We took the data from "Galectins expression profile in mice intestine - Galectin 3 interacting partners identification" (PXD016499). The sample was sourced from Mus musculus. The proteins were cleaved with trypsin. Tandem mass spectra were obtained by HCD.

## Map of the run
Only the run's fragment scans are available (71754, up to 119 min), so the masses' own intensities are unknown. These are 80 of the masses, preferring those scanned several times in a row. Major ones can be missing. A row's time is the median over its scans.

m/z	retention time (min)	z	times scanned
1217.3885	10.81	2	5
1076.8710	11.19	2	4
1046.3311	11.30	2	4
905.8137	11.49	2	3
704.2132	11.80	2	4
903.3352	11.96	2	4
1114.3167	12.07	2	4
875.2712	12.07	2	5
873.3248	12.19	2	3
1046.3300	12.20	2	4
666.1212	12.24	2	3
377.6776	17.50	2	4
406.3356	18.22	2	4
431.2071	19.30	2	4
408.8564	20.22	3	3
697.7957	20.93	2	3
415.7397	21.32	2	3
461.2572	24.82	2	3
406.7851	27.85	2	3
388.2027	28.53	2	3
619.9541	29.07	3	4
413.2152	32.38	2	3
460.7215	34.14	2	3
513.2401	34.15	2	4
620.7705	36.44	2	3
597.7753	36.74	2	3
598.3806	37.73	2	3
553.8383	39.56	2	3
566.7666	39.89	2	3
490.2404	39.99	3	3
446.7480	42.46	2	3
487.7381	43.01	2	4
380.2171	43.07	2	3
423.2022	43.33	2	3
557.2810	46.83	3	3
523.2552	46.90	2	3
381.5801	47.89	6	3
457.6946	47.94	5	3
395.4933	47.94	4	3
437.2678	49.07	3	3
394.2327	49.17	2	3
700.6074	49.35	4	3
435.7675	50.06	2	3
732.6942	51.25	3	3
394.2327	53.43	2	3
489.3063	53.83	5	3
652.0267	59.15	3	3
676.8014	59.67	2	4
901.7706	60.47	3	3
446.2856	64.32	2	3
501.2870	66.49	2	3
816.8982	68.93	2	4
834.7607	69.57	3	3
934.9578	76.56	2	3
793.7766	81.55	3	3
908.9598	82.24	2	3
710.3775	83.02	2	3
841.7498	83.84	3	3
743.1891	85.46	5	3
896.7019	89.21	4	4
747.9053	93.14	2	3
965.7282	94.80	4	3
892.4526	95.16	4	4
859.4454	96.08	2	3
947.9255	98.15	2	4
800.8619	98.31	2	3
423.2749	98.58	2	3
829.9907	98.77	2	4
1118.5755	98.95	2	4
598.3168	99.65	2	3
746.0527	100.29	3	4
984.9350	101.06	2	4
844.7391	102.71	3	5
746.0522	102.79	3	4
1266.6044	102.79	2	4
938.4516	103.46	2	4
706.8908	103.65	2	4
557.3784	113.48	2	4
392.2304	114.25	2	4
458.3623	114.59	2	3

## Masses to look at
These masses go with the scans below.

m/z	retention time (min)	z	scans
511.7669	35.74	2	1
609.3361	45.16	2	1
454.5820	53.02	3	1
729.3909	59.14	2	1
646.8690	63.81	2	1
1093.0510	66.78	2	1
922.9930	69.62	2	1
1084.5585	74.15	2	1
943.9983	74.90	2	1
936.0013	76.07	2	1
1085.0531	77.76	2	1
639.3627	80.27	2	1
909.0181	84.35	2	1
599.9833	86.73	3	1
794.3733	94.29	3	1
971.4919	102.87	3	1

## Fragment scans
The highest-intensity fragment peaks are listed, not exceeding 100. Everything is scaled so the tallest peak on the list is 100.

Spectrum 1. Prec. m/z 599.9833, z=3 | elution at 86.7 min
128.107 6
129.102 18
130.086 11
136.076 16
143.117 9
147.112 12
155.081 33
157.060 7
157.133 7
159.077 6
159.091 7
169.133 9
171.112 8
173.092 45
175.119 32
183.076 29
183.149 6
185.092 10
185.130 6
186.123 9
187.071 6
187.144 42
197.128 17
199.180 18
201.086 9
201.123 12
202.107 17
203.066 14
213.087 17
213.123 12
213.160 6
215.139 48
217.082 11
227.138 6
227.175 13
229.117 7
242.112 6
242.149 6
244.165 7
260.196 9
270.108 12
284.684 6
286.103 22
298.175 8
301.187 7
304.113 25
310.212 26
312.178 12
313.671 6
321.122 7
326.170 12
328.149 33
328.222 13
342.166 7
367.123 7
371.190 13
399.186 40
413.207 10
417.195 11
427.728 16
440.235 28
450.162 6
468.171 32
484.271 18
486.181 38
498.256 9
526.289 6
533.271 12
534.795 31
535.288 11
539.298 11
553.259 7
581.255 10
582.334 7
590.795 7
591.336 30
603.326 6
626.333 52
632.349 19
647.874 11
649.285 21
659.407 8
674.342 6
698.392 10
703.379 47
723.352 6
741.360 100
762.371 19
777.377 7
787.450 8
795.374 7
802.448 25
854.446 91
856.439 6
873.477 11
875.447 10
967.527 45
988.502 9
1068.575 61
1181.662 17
Peak identities: y(1) +R at 175.119, y(2) +H at 312.178, y(3) +Q at 440.235, y(4) +V at 539.298, y(5) +S at 626.333, y(5)++ at 313.671, y(6) +D at 741.360, y(6)++ at 371.190, y(7) +L at 854.446, y(7)++ at 427.728, y(8) +L at 967.527, y(8)++ at 484.271, y(9) +T at 1068.575, y(9)++ at 534.795, y(10) +L at 1181.662, y(10)++ at 591.336, y(11)++ +L at 647.874, y(12)++ +T at 698.392, b(2) +EA at 201.086, y(6)-H2O at 723.352, y(9)-NH3++ at 526.289, y(10)-H2O++ at 582.334, b(2)-H2O at 183.076, b(3)-H2O at 270.108, b(5)-H2O at 486.181, a(2) at 173.092, int. AS at 159.077, int. TL-CO at 187.144, int. TL-H2O at 197.128, int. LL-CO at 199.180, int. LD-CO at 201.123, int. SD at 203.066, int. TL at 215.139, int. DT at 217.082, int. LL at 227.175, int. LD at 229.117, int. SDT-H2O at 286.103, int. SDT at 304.113, int. TLL-H2O at 310.212, int. TLL at 328.222, int. SDTL at 417.195
Possible identities:
  EASDTLLTLLDSVQHR (0.99)

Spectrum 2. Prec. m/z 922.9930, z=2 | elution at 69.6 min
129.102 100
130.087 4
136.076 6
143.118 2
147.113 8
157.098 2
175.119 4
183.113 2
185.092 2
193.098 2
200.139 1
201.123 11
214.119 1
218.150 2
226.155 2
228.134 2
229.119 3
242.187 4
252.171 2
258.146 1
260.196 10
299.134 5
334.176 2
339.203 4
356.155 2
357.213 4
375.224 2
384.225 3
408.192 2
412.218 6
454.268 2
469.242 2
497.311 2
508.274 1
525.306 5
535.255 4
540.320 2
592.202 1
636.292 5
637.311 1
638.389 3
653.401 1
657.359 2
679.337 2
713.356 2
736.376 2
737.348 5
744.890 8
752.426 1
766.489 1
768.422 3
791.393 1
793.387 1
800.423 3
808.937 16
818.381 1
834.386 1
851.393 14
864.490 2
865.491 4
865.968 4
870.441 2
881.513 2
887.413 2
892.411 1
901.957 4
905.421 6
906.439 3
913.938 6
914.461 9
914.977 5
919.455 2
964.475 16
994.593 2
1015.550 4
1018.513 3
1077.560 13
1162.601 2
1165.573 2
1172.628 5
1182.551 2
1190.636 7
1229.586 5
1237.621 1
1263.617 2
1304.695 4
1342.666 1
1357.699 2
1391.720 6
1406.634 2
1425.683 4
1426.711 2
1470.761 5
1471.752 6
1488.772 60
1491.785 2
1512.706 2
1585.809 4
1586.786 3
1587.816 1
Peak identities: y(1) +K at 147.113, y(2) +L at 260.196, y(3) +D at 375.224, y(4) +C[+57.0215] at 535.255, y(6) +TT at 737.348, y(7) +N at 851.393, y(8) +L at 964.475, y(9) +L at 1077.560, y(10) +L at 1190.636, y(11) +N at 1304.695, y(12) +S at 1391.720, y(13) +P at 1488.772, y(13)++ at 744.890, y(14)++ +K at 808.937, b(2) +DL at 229.119, b(3) +K at 357.213, b(4) +P at 454.268, b(7) +SNL at 768.422, b(8) +L at 881.513, b(9) +L at 994.593, b(13) at 1470.761, y(1)-H2O at 129.102, y(1)-NH3 at 130.087, y(2)-H2O at 242.187, y(10)-H2O at 1172.628, y(13)-NH3 at 1471.752, y(13)-NH3++ at 736.376, y(14)-NH3++ at 800.423, b(3)-H2O at 339.203, b(8)-NH3 at 864.490, a(2) at 201.123, int. PS-CO at 157.098, int. PS at 185.092, int. NL-CO at 200.139, int. KP at 226.155, int. NL at 228.134, int. PSN at 299.134, int. PSNL at 412.218, int. PSNLL at 525.306, int. PSNLLL at 638.389
Possible identities:
  DLKPSNLLLNTTC[+57.0215]DLK (0.50)
  DLKPSNLLINTTC[+57.0215]DLK (0.50)
Leucine and isoleucine cannot be told apart here.

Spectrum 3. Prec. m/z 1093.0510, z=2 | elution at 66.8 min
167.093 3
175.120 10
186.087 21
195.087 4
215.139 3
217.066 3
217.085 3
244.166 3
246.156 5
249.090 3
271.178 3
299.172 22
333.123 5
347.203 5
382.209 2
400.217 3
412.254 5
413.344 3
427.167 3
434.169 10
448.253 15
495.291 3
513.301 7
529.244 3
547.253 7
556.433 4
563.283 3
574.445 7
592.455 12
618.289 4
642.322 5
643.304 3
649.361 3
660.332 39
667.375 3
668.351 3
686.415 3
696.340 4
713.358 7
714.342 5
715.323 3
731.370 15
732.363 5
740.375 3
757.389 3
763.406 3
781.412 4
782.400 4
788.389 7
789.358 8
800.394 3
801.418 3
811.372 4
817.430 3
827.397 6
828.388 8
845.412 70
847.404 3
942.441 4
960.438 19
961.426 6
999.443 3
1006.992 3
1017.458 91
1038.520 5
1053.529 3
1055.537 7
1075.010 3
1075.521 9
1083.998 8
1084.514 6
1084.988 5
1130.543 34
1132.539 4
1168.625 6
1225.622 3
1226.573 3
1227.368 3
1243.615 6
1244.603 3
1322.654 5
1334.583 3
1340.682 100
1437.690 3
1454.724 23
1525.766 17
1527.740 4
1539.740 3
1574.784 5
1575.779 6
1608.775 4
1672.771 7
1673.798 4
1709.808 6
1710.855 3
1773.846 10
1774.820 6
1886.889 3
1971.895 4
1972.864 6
Peak identities: y(1) +R at 175.120, y(2) +A at 246.156, y(3) +T at 347.203, y(4) +T at 448.253, y(5) +D at 563.283, y(8) +GAP at 788.389, y(10) +N[+0.9840]G at 960.438, y(11) +G at 1017.458, y(12) +I at 1130.543, y(13) +I at 1243.615, y(17) at 1672.771, y(18) +T at 1773.846, b(2) +GQ at 186.087, b(3) +I at 299.172, b(4) +L at 412.254, b(5) +T at 513.301, b(6) +M[+15.9949] at 660.332, b(7) +A at 731.370, b(8) +N at 845.412, b(10) +PI at 1055.537, b(11) +I at 1168.625, b(13) +GN[+0.9840] at 1340.682, b(15) +GG at 1454.724, b(16) +A at 1525.766, y(10)-H2O at 942.441, y(11)-H2O at 999.443, y(13)-H2O at 1225.622, b(5)-H2O at 495.291, b(6)-H2O at 642.322, b(6)-NH3 at 643.304, b(7)-CH4SO at 667.375, b(7)-H2O at 713.358, b(7)-NH3 at 714.342, b(8)-H2O at 827.397, b(8)-NH3 at 828.388, b(10)-NH3 at 1038.520, b(13)-H2O at 1322.654, b(15)-NH3 at 1437.690, a(3) at 271.178, int. LT at 215.139, int. TM[+15.9949] at 249.090, int. M[+15.9949]AN at 333.123, int. TM[+15.9949]AN at 434.169
Possible identities:
  GQILTM[+15.9949]ANPIIGN[+0.9840]GGAPDTTAR (0.99)

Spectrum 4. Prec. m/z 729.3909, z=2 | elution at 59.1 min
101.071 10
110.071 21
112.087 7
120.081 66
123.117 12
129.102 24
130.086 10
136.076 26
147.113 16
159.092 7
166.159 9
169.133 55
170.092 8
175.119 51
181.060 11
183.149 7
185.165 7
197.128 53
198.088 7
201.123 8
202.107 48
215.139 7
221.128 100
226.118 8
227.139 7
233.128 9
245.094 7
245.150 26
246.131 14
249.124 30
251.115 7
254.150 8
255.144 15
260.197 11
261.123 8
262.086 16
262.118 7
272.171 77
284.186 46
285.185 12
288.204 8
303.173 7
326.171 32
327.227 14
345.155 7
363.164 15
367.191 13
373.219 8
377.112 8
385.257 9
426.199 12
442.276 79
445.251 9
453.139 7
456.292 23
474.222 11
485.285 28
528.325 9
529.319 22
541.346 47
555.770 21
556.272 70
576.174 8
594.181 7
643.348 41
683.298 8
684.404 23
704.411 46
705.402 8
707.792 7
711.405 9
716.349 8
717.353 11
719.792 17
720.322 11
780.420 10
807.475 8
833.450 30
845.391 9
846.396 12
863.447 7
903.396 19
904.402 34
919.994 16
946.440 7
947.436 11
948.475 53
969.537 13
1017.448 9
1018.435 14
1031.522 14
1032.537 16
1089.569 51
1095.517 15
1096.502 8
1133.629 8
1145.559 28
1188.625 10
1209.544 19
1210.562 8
Peak identities: y(1) +R at 175.119, y(2) +P at 272.171, y(3) +T at 373.219, y(6) +PTI at 684.404, y(10) at 1032.537, y(11) +G at 1089.569, y(12) +V at 1188.625, y(13)++ +P at 643.348, y(2)-NH3 at 255.144, imm(R-NH3) at 112.087, imm(F) at 120.081
Possible identities:
  TAPVGGGSFPTITPR (0.99)

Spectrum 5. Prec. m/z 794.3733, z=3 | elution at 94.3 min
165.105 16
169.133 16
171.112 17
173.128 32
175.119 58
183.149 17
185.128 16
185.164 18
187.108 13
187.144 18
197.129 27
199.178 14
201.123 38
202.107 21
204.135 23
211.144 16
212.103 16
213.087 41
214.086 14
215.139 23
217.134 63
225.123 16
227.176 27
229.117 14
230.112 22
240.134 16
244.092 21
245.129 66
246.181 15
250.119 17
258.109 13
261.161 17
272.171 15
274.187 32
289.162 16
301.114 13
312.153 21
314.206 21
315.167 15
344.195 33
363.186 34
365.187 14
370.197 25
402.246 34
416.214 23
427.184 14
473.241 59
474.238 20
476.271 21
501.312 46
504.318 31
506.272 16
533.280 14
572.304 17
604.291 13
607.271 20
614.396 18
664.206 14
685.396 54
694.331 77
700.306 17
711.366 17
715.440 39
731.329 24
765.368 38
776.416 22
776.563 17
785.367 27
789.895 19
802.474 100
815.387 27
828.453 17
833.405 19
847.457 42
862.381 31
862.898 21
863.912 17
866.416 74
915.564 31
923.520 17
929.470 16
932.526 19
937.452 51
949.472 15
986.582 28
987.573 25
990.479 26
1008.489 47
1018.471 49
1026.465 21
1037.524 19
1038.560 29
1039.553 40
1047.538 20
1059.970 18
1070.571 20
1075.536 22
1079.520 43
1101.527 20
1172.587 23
Peak identities: y(1) +R at 175.119, y(2) +V at 274.187, y(4) +MT at 506.272, y(6) +GM at 694.331, y(7) +A at 765.368, y(8) +T at 866.416, y(9) +A at 937.452, y(10) +A at 1008.489, y(11) +A at 1079.520, b(2) +[+26.0157]-AF at 245.129, b(3) +V at 344.195, b(4) +E at 473.241, b(5) +V at 572.304, b(7) +NE at 815.387, y(10)-H2O at 990.479, a(2) at 217.134, int. TAG-H2O at 212.103, int. TAG at 230.112, int. AAAT at 315.167
Possible identities:
  [+26.0157]-AFVEVNEEGTEAAAATAGMMTVR (0.85)

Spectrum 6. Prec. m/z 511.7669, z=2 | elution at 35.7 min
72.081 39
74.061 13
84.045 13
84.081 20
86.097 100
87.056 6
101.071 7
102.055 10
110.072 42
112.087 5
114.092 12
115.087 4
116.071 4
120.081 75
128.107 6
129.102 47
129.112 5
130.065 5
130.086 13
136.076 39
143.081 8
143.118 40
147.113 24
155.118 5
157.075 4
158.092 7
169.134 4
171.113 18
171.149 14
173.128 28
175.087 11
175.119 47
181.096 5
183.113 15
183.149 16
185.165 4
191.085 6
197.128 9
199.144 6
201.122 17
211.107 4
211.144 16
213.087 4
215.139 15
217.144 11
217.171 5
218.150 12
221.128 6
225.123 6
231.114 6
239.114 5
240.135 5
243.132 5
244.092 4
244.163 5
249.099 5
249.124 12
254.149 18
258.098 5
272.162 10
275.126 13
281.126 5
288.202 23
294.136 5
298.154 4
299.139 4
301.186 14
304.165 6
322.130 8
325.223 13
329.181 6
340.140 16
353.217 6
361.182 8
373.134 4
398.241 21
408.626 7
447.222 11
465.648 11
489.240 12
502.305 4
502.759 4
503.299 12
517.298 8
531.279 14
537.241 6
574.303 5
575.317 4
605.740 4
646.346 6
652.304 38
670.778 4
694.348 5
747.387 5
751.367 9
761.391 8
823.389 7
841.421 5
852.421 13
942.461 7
Peak identities: y(1) +R at 175.119, y(2) +E at 304.165, y(3) +G at 361.182, y(4) +Q at 489.240, y(5) +Y at 652.304, y(6) +V at 751.367, y(7) +T at 852.421, b(2) +GL at 171.113, b(3) +T at 272.162, y(1)-NH3 at 158.092, b(3)-H2O at 254.149, b(4)-H2O at 353.217, a(2) at 143.118, a(3) at 244.163, precursor-H2O++ at 502.759, imm(V) at 72.081, imm(T) at 74.061, imm(E-H2O) at 84.045, imm(L/I) at 86.097, imm(Q) at 101.071, imm(E) at 102.055, imm(R-NH3) at 112.087, imm(R) at 129.112, imm(Y) at 136.076
Possible identities:
  GLTVYQGER (0.99)

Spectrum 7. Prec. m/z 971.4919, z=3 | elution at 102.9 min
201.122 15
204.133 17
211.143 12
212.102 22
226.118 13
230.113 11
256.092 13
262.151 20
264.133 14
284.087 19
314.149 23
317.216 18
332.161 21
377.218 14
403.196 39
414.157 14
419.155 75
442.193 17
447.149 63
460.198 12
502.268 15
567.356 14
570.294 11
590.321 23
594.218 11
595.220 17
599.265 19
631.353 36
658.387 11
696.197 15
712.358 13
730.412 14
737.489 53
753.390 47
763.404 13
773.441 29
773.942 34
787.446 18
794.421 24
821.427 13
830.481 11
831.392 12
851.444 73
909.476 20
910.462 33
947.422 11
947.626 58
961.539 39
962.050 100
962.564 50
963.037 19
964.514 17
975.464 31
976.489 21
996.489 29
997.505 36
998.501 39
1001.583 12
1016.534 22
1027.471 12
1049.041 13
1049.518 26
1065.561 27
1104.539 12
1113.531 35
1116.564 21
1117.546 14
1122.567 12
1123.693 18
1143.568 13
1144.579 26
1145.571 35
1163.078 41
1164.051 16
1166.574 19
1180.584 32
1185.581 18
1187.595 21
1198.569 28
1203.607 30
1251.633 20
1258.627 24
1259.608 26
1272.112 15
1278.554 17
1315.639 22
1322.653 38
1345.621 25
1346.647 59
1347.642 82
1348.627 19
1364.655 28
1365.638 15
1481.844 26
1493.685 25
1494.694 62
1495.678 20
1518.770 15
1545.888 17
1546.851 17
Peak identities: y(5) at 631.353, y(6) +Y at 794.421, y(7) +G at 851.444, y(8) +I at 964.514, y(9) +T at 1065.561, y(10) +D at 1180.584, y(11) +A at 1251.633, y(12) +A at 1322.653, y(19)++ at 1049.041, y(20)++ +E at 1113.531, y(21)++ +V at 1163.078, y(22)++ +A at 1198.569, y(23)++ +F at 1272.112, y(24)++ +S at 1315.639, b(13) at 1348.627, y(5)-CH4SO at 567.356, y(14)-NH3 at 1546.851, y(14)-H2O++ at 773.441, y(18)-H2O++ at 996.489, y(20)-H2O++ at 1104.539, y(14)-H2O++ iso1 at 773.942
Possible identities:
  IAPSFAVESMEDALKAADTIGYPVM[+15.9949]IR at M+1 (0.95)

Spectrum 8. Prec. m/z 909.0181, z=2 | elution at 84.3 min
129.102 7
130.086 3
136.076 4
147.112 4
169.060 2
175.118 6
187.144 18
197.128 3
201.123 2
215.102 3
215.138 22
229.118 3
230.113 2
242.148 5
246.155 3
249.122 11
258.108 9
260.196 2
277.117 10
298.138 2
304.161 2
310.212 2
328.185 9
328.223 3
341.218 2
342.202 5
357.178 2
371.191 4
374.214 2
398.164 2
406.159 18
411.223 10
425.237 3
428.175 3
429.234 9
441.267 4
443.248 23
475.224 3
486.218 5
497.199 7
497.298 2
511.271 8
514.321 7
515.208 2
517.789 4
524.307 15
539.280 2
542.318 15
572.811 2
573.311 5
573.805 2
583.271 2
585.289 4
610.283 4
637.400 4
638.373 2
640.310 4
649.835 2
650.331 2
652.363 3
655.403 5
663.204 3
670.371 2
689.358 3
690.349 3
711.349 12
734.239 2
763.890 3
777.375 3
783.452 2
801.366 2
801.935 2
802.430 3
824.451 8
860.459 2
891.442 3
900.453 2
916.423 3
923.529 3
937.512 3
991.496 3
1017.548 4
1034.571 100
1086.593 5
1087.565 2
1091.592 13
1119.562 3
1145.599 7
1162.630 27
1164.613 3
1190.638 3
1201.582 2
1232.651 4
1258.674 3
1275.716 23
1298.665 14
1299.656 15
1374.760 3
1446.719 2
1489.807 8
Peak identities: y(1) +R at 175.118, y(2) +A at 246.155, y(3) +Q at 374.214, y(4) +H at 511.271, y(5) +E at 640.310, y(6) +A at 711.349, y(8) +LI at 937.512, y(9) +P at 1034.571, y(9)++ at 517.789, y(10) +Q at 1162.630, y(11) +L at 1275.716, y(13) +DV at 1489.807, b(2) +TL at 215.138, b(3) +I at 328.223, b(4) +D at 443.248, b(5) +V at 542.318, b(6) +L at 655.403, b(7) +Q at 783.452, y(9)-NH3 at 1017.548, y(10)-NH3 at 1145.599, y(10)-H2O++ at 572.811, y(10)-NH3++ at 573.311, y(11)-NH3 at 1258.674, b(2)-H2O at 197.128, b(3)-H2O at 310.212, b(4)-H2O at 425.237, b(5)-H2O at 524.307, a(2) at 187.144, a(5) at 514.321, int. ID-CO at 201.123, int. DV at 215.102, int. ID at 229.118, int. LQ at 242.148, int. IDV at 328.185, int. VLQ at 341.218, int. LID at 342.202, int. LIDV at 441.267
Possible identities:
  TLIDVLQPLIAEHQAR (0.99)

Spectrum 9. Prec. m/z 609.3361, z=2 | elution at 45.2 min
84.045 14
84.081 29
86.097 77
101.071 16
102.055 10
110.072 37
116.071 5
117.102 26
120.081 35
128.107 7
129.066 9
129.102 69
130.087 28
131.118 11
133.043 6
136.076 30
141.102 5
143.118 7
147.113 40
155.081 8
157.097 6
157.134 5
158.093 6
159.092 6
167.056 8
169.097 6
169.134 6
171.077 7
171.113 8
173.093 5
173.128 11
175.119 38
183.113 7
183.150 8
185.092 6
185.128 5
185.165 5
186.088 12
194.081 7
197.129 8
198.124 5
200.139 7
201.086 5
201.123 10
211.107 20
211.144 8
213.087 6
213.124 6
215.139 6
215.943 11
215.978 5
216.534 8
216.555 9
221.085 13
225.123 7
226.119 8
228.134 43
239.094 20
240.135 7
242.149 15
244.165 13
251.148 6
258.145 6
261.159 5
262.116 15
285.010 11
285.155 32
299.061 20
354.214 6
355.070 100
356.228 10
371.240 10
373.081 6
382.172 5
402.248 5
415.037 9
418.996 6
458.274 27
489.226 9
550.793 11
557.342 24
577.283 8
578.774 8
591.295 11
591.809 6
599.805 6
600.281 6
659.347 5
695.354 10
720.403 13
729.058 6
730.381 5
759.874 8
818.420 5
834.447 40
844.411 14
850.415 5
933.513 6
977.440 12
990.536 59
Peak identities: y(1) +R at 175.119, y(3) +PV at 371.240, y(4) +S at 458.274, y(5) +V at 557.342, y(6) +Y at 720.403, y(7) +N at 834.447, y(8) +V at 933.513, y(9) +G at 990.536, b(2) +VQ at 228.134, b(3) +G at 285.155, y(1)-NH3 at 158.093, y(3)-NH3 at 354.214, y(10)-H2O++ at 550.793, b(2)-NH3 at 211.107, a(2) at 200.139, imm(Q-NH3) at 84.045, imm(Q) at 101.071, imm(Y) at 136.076
Possible identities:
  VQGVNYVSPVR (0.99)

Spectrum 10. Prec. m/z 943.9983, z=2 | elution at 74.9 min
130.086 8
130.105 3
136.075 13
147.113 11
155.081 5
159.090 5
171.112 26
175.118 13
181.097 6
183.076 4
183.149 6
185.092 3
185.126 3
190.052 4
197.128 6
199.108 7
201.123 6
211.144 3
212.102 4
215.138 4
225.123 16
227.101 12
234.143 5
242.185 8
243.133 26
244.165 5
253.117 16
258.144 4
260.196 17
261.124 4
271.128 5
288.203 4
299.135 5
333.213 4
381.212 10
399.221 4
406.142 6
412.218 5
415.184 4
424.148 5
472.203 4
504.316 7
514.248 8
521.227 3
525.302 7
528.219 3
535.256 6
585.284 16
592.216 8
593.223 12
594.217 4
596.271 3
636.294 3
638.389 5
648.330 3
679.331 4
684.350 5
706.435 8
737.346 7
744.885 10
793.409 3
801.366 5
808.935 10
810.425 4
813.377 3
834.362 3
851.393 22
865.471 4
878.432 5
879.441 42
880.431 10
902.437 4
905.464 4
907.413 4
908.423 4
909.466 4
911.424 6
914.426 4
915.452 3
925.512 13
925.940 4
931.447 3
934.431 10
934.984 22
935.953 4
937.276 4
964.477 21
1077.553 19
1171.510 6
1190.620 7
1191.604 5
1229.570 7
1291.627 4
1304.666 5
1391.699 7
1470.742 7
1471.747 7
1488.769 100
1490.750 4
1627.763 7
Peak identities: y(1) +K at 147.113, y(2) +L at 260.196, y(4) +C[+57.0215]D at 535.256, y(5) +T at 636.294, y(6) +T at 737.346, y(7) +N at 851.393, y(8) +I at 964.477, y(9) +L at 1077.553, y(10) +L at 1190.620, y(11) +N at 1304.666, y(12) +S at 1391.699, y(13) +P at 1488.769, y(13)++ at 744.885, y(14)++ +K at 808.935, y(15)++ +L at 865.471, b(2) +[+42.0106]-DL at 271.128, b(3) +K at 399.221, b(7) at 810.425, b(14) at 1627.763, y(1)-NH3 at 130.086, y(2)-H2O at 242.185, y(7)-NH3 at 834.362, y(13)-H2O at 1470.742, y(13)-NH3 at 1471.747, b(2)-H2O at 253.117, b(3)-H2O at 381.212, b(6)-H2O at 679.331, b(7)-NH3 at 793.409, a(2) at 243.133, precursor-H2O++ at 934.984, int. PS at 185.092, int. PSN at 299.135, int. PSNL at 412.218, int. PSNLL at 525.302
Possible identities:
  [+42.0106]-DLKPSNLLINTTC[+57.0215]DLK (0.70)
  [+42.0106]-DLKPSNLLLNTTC[+57.0215]DLK (0.20)
Leucine and isoleucine cannot be told apart here.

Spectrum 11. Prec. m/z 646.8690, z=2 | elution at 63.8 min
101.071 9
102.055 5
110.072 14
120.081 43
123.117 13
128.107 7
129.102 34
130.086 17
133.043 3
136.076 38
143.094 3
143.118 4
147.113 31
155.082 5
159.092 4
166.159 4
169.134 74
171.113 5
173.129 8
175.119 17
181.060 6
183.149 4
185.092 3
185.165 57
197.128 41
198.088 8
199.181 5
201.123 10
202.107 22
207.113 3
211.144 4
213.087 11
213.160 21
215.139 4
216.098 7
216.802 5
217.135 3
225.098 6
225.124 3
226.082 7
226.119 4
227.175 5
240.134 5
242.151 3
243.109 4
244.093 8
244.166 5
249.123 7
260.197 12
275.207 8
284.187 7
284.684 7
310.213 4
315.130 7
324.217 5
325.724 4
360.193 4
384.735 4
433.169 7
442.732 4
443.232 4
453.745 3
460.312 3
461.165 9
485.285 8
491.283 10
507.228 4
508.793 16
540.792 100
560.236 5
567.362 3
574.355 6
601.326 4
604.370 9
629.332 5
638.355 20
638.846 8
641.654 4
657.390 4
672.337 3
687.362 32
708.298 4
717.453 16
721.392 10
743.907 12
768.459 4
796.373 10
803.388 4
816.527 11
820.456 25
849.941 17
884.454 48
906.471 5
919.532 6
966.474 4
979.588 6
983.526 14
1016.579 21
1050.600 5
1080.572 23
Peak identities: y(1) +K at 147.113, y(2) +L at 260.197, y(4) +SL at 460.312, y(5) +N at 574.355, y(6) +M[+15.9949] at 721.392, y(7) +Y at 884.454, y(7)++ at 442.732, y(8) +V at 983.526, y(9) +P at 1080.572, y(9)++ at 540.792, b(2) +VL at 213.160, b(3) +P at 310.213, y(1)-H2O at 129.102, y(1)-NH3 at 130.086, y(6)-CH4SO at 657.390, y(7)-CH4SO at 820.456, y(8)-CH4SO at 919.532, y(9)-CH4SO at 1016.579, y(9)-CH4SO++ at 508.793, a(2) at 185.165, precursor-NH3++ at 638.355, int. PVY at 360.193, int. PVYM[+15.9949] at 507.228, int. PVYM[+15.9949]NS at 708.298, imm(Y) at 136.076, y(7)++ iso1 at 443.232
Possible identities:
  VLPVYM[+15.9949]NSLLK (0.99)

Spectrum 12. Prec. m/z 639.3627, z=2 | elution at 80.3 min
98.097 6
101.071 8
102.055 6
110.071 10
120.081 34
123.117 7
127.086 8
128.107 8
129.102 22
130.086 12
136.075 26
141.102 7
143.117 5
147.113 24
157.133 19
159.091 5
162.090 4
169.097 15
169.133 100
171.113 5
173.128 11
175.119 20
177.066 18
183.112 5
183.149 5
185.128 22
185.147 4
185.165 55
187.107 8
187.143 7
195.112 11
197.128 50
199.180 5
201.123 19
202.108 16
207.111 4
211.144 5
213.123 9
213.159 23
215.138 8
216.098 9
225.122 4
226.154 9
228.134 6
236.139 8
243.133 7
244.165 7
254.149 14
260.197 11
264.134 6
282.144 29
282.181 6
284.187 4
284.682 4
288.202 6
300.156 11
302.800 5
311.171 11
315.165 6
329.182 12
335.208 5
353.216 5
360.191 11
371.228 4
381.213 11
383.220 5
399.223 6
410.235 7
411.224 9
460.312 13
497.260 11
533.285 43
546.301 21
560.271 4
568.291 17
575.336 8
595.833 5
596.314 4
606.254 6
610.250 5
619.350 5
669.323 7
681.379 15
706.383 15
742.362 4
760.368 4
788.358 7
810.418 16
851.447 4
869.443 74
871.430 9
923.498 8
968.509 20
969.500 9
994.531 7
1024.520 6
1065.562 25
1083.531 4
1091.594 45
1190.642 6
Against scan 11, this peptide measures about 15.01 Da lighter. The peaks in common include scan 11's b(2), y(1), y(2) and y(4). Shifted by that mass, divided by the ion's charge: scan 11's y(6) to 706.383, y(7) to 869.443, y(8) to 968.509, y(9) to 1065.562, y(9)++ to 533.285.
Peak identities: y(1) +K at 147.113, y(2) +L at 260.197, y(4) +SL at 460.312, y(5) +N[+0.9840] at 575.336, y(6) +M at 706.383, y(7) +Y at 869.443, y(8) +V at 968.509, y(9) +P at 1065.562, y(9)++ at 533.285, b(2) +VL at 213.159, y(1)-H2O at 129.102, y(1)-NH3 at 130.086, a(2) at 185.165, int. PVY at 360.191, int. PVYMN[+0.9840] at 606.254, imm(Y) at 136.075
Possible identities:
  VLPVYMN[+0.9840]SLLK (0.99)

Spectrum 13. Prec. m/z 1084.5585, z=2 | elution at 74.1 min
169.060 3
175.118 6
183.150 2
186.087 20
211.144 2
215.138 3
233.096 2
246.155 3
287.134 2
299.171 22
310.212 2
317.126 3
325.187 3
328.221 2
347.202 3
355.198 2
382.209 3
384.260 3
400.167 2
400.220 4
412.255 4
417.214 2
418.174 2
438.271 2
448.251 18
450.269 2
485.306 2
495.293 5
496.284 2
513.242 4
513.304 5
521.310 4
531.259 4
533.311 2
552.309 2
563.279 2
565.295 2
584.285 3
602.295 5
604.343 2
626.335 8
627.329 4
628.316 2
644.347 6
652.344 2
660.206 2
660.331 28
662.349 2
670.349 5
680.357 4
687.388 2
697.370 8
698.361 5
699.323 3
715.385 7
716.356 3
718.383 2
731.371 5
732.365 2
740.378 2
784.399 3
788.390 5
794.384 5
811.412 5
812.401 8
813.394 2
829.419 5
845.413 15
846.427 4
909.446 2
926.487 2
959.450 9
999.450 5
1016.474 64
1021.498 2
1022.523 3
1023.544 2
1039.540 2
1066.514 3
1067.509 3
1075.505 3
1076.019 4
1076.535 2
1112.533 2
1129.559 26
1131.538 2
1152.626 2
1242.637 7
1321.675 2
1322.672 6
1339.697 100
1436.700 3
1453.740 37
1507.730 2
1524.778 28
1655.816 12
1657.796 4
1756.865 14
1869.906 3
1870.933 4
Relative to scan 3, this peptide measures about 16.98 Da lighter. The peaks in common include scan 3's b(4), b(5), y(1), y(2), y(3), y(4), y(5) and y(8). Shifted by that mass: scan 3's y(17) to 1655.816, y(18) to 1756.865.
Peak identities: y(1) +R at 175.118, y(2) +A at 246.155, y(3) +T at 347.202, y(4) +T at 448.251, y(5) +D at 563.279, y(6) +P at 660.331, y(7) +A at 731.371, y(8) +G at 788.390, y(9) +G at 845.413, y(10) +N at 959.450, y(11) +G at 1016.474, y(12) +I at 1129.559, y(13) +I at 1242.637, y(14) +P at 1339.697, y(14)++ at 670.349, y(15) +N at 1453.740, y(16) +A at 1524.778, y(17) +M at 1655.816, y(18) +T at 1756.865, b(2) +GQ at 186.087, b(3) +I at 299.171, b(4) +L at 412.255, b(5) +T at 513.304, b(6) +M at 644.347, b(7) +A at 715.385, b(8) +N at 829.419, b(9) +P at 926.487, y(11)-NH3 at 999.450, y(12)-NH3 at 1112.533, y(14)-H2O at 1321.675, y(14)-NH3 at 1322.672, y(15)-NH3 at 1436.700, y(16)-NH3 at 1507.730, b(2)-NH3 at 169.060, b(5)-H2O at 495.293, b(5)-NH3 at 496.284, b(6)-H2O at 626.335, b(7)-H2O at 697.370, b(7)-NH3 at 698.361, b(8)-H2O at 811.412, b(8)-NH3 at 812.401, b(9)-NH3 at 909.446, b(10)-NH3 at 1022.523, a(4) at 384.260, a(5) at 485.306, a(7) at 687.388, int. PI-CO at 183.150, int. PI at 211.144, int. LT at 215.138, int. TM at 233.096, int. ILT-H2O at 310.212, int. MAN at 317.126, int. NPI at 325.187, int. ILT at 328.221, int. LTMA at 417.214, int. TMAN at 418.174, int. NPII at 438.271
Possible identities:
  GQILTMANPIIGNGGAPDTTAR (0.99)

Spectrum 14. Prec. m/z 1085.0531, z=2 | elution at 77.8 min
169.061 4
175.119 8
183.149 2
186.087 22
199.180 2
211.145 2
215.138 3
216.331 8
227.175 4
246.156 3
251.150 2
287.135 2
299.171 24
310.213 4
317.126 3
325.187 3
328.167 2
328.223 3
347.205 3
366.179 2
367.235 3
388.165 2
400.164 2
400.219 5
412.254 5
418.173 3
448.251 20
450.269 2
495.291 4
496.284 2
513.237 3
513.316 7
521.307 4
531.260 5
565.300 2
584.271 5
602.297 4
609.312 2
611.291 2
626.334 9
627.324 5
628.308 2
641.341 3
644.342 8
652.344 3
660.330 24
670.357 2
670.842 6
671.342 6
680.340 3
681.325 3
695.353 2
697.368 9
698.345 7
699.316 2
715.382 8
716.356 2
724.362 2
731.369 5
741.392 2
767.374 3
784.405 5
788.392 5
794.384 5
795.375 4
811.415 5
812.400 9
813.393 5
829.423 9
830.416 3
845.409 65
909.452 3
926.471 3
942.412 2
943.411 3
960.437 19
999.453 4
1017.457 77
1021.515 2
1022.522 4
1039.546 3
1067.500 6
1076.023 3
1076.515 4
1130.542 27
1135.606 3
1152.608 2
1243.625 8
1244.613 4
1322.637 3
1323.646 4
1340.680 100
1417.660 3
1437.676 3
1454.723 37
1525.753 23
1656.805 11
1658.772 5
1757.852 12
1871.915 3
Compared with scan 13, the neutral mass is about 0.99 Da heavier. Shared peaks include scan 13's y(1), y(2), y(3), y(4), y(6), y(7), y(8) and y(9). Moved by the same mass: that scan's y(10) to 960.437, y(11) to 1017.457, y(12) to 1130.542, y(13) to 1243.625, y(14) to 1340.680.
Peak identities: y(1) +R at 175.119, y(2) +A at 246.156, y(3) +T at 347.205, y(4) +T at 448.251, y(6) +PD at 660.330, y(7) +A at 731.369, y(8) +G at 788.392, y(9) +G at 845.409, y(10) +N[+0.9840] at 960.437, y(11) +G at 1017.457, y(12) +I at 1130.542, y(13) +I at 1243.625, y(14) +P at 1340.680, y(14)++ at 670.842, y(15) +N at 1454.723, y(16) +A at 1525.753, y(17) +M at 1656.805, y(18) +T at 1757.852, b(2) +GQ at 186.087, b(3) +I at 299.171, b(4) +L at 412.254, b(6) +TM at 644.342, b(7) +A at 715.382, b(8) +N at 829.423, b(9) +P at 926.471, y(10)-NH3 at 943.411, y(11)-H2O at 999.453, y(14)-NH3 at 1323.646, b(2)-NH3 at 169.061, b(5)-H2O at 495.291, b(6)-H2O at 626.334, b(7)-H2O at 697.368, b(8)-H2O at 811.415, b(8)-NH3 at 812.400, b(9)-NH3 at 909.452, int. PI-CO at 183.149, int. IL-CO at 199.180, int. PI at 211.145, int. LT at 215.138, int. IL at 227.175, int. ILT-H2O at 310.213, int. MAN at 317.126, int. NPI at 325.187, int. ILT at 328.223, int. TMAN at 418.173, y(14)++ iso1 at 671.342
Possible identities:
  GQILTMANPIIGN[+0.9840]GGAPDTTAR (0.99)

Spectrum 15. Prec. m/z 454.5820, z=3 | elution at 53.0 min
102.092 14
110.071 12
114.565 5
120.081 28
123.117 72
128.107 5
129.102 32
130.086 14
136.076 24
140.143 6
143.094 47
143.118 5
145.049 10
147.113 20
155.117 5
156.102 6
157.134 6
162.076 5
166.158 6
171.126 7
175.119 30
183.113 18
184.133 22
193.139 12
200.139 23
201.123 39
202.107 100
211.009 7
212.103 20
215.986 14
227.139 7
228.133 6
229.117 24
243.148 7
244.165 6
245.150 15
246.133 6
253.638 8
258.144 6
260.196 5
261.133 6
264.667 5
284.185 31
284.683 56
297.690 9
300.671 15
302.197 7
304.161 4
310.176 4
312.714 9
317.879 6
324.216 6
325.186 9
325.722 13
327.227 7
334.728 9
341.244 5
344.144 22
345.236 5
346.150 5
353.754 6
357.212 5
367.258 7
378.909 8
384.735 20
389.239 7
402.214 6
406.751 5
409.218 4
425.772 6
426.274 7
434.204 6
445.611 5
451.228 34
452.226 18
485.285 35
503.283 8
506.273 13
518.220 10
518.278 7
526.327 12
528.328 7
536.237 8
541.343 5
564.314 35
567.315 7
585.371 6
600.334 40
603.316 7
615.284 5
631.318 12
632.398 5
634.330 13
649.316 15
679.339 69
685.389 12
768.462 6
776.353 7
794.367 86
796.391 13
Peak identities: y(1) +K at 147.113, y(3) +IE at 389.239, y(4) +N at 503.283, y(5) +P at 600.334, y(5)++ at 300.671, y(6)++ +I at 357.212, b(4) at 536.237, b(5) +I at 649.316, y(1)-H2O at 129.102, y(1)-NH3 at 130.086, y(2)-H2O at 258.144, b(4)-H2O at 518.220, imm(Y) at 136.076
Possible identities:
  EYKDIIPNIEK (0.90)
Probably mixed in: IDDIFER/2 at m/z 454.23, with y(1) at 175.119, b(2) at 229.117, y(2) at 304.161, b(3) at 344.144, y(3) at 451.228, y(4) at 564.314, y(5) at 679.339, y(6) at 794.367

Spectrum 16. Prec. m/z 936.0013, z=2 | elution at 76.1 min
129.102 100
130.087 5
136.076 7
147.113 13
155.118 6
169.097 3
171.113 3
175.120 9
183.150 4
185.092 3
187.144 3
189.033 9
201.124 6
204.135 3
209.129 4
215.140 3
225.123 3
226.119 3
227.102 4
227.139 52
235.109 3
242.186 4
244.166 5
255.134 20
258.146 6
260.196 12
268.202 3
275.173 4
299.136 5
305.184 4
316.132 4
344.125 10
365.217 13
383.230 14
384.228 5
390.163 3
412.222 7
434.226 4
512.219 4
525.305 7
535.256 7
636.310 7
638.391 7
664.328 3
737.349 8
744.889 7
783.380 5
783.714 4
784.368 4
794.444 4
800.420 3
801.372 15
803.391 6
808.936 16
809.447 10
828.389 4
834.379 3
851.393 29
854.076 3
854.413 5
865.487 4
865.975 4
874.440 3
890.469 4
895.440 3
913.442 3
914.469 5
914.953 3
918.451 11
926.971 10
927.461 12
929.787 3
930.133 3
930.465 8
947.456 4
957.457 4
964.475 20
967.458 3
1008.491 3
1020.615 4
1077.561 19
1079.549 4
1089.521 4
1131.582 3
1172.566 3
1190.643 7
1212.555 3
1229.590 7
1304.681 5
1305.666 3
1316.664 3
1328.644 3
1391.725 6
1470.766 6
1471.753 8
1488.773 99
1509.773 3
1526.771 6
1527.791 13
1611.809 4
Peak identities: y(1) +K at 147.113, y(2) +L at 260.196, y(4) +C[+57.0215]D at 535.256, y(5) +T at 636.310, y(6) +T at 737.349, y(7) +N at 851.393, y(8) +I at 964.475, y(9) +L at 1077.561, y(10) +L at 1190.643, y(11) +N at 1304.681, y(12) +S at 1391.725, y(13) +P at 1488.773, y(13)++ at 744.889, y(14)++ +K at 808.936, y(15)++ +L at 865.487, b(2) +[+26.0157]-DL at 255.134, b(3) +K at 383.230, b(7) at 794.444, b(9) +LI at 1020.615, b(14) at 1611.809, y(1)-H2O at 129.102, y(1)-NH3 at 130.087, y(2)-H2O at 242.186, y(8)-NH3 at 947.456, y(13)-H2O at 1470.766, y(13)-NH3 at 1471.753, y(14)-NH3++ at 800.420, b(3)-H2O at 365.217, b(6)-NH3 at 664.328, a(2) at 227.139, int. PS at 185.092, int. PSN at 299.136, int. PSNL at 412.222, int. PSNLL at 525.305, int. PSNLLI at 638.391
Possible identities:
  [+26.0157]-DLKPSNLLINTTC[+57.0215]DLK (0.70)
  [+26.0157]-DLKPSNLLLNTTC[+57.0215]DLK (0.20)
Leucine and isoleucine cannot be told apart here.

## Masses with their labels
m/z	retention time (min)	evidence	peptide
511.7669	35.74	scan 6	GLTVYQGER
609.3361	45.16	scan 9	VQGVNYVSPVR
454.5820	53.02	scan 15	EYKDIIPNIEK
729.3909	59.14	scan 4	TAPVGGGSFPTITPR
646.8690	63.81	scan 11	VLPVYM[+15.9949]NSLLK
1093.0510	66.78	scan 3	GQILTM[+15.9949]ANPIIGN[+0.9840]GGAPDTTAR
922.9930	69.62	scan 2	DLKPSNLLLNTTC[+57.0215]DLK (I or L uncertain)
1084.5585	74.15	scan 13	GQILTMANPIIGNGGAPDTTAR
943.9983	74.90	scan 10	[+42.0106]-DLKPSNLLINTTC[+57.0215]DLK (I or L uncertain)
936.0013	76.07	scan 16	[+26.0157]-DLKPSNLLINTTC[+57.0215]DLK (I or L uncertain)
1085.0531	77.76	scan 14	GQILTMANPIIGN[+0.9840]GGAPDTTAR
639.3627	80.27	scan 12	VLPVYMN[+0.9840]SLLK
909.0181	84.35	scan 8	TLIDVLQPLIAEHQAR
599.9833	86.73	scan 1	EASDTLLTLLDSVQHR
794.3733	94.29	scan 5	[+26.0157]-AFVEVNEEGTEAAAATAGMMTVR
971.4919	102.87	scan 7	IAPSFAVESMEDALKAADTIGYPVM[+15.9949]IR at M+1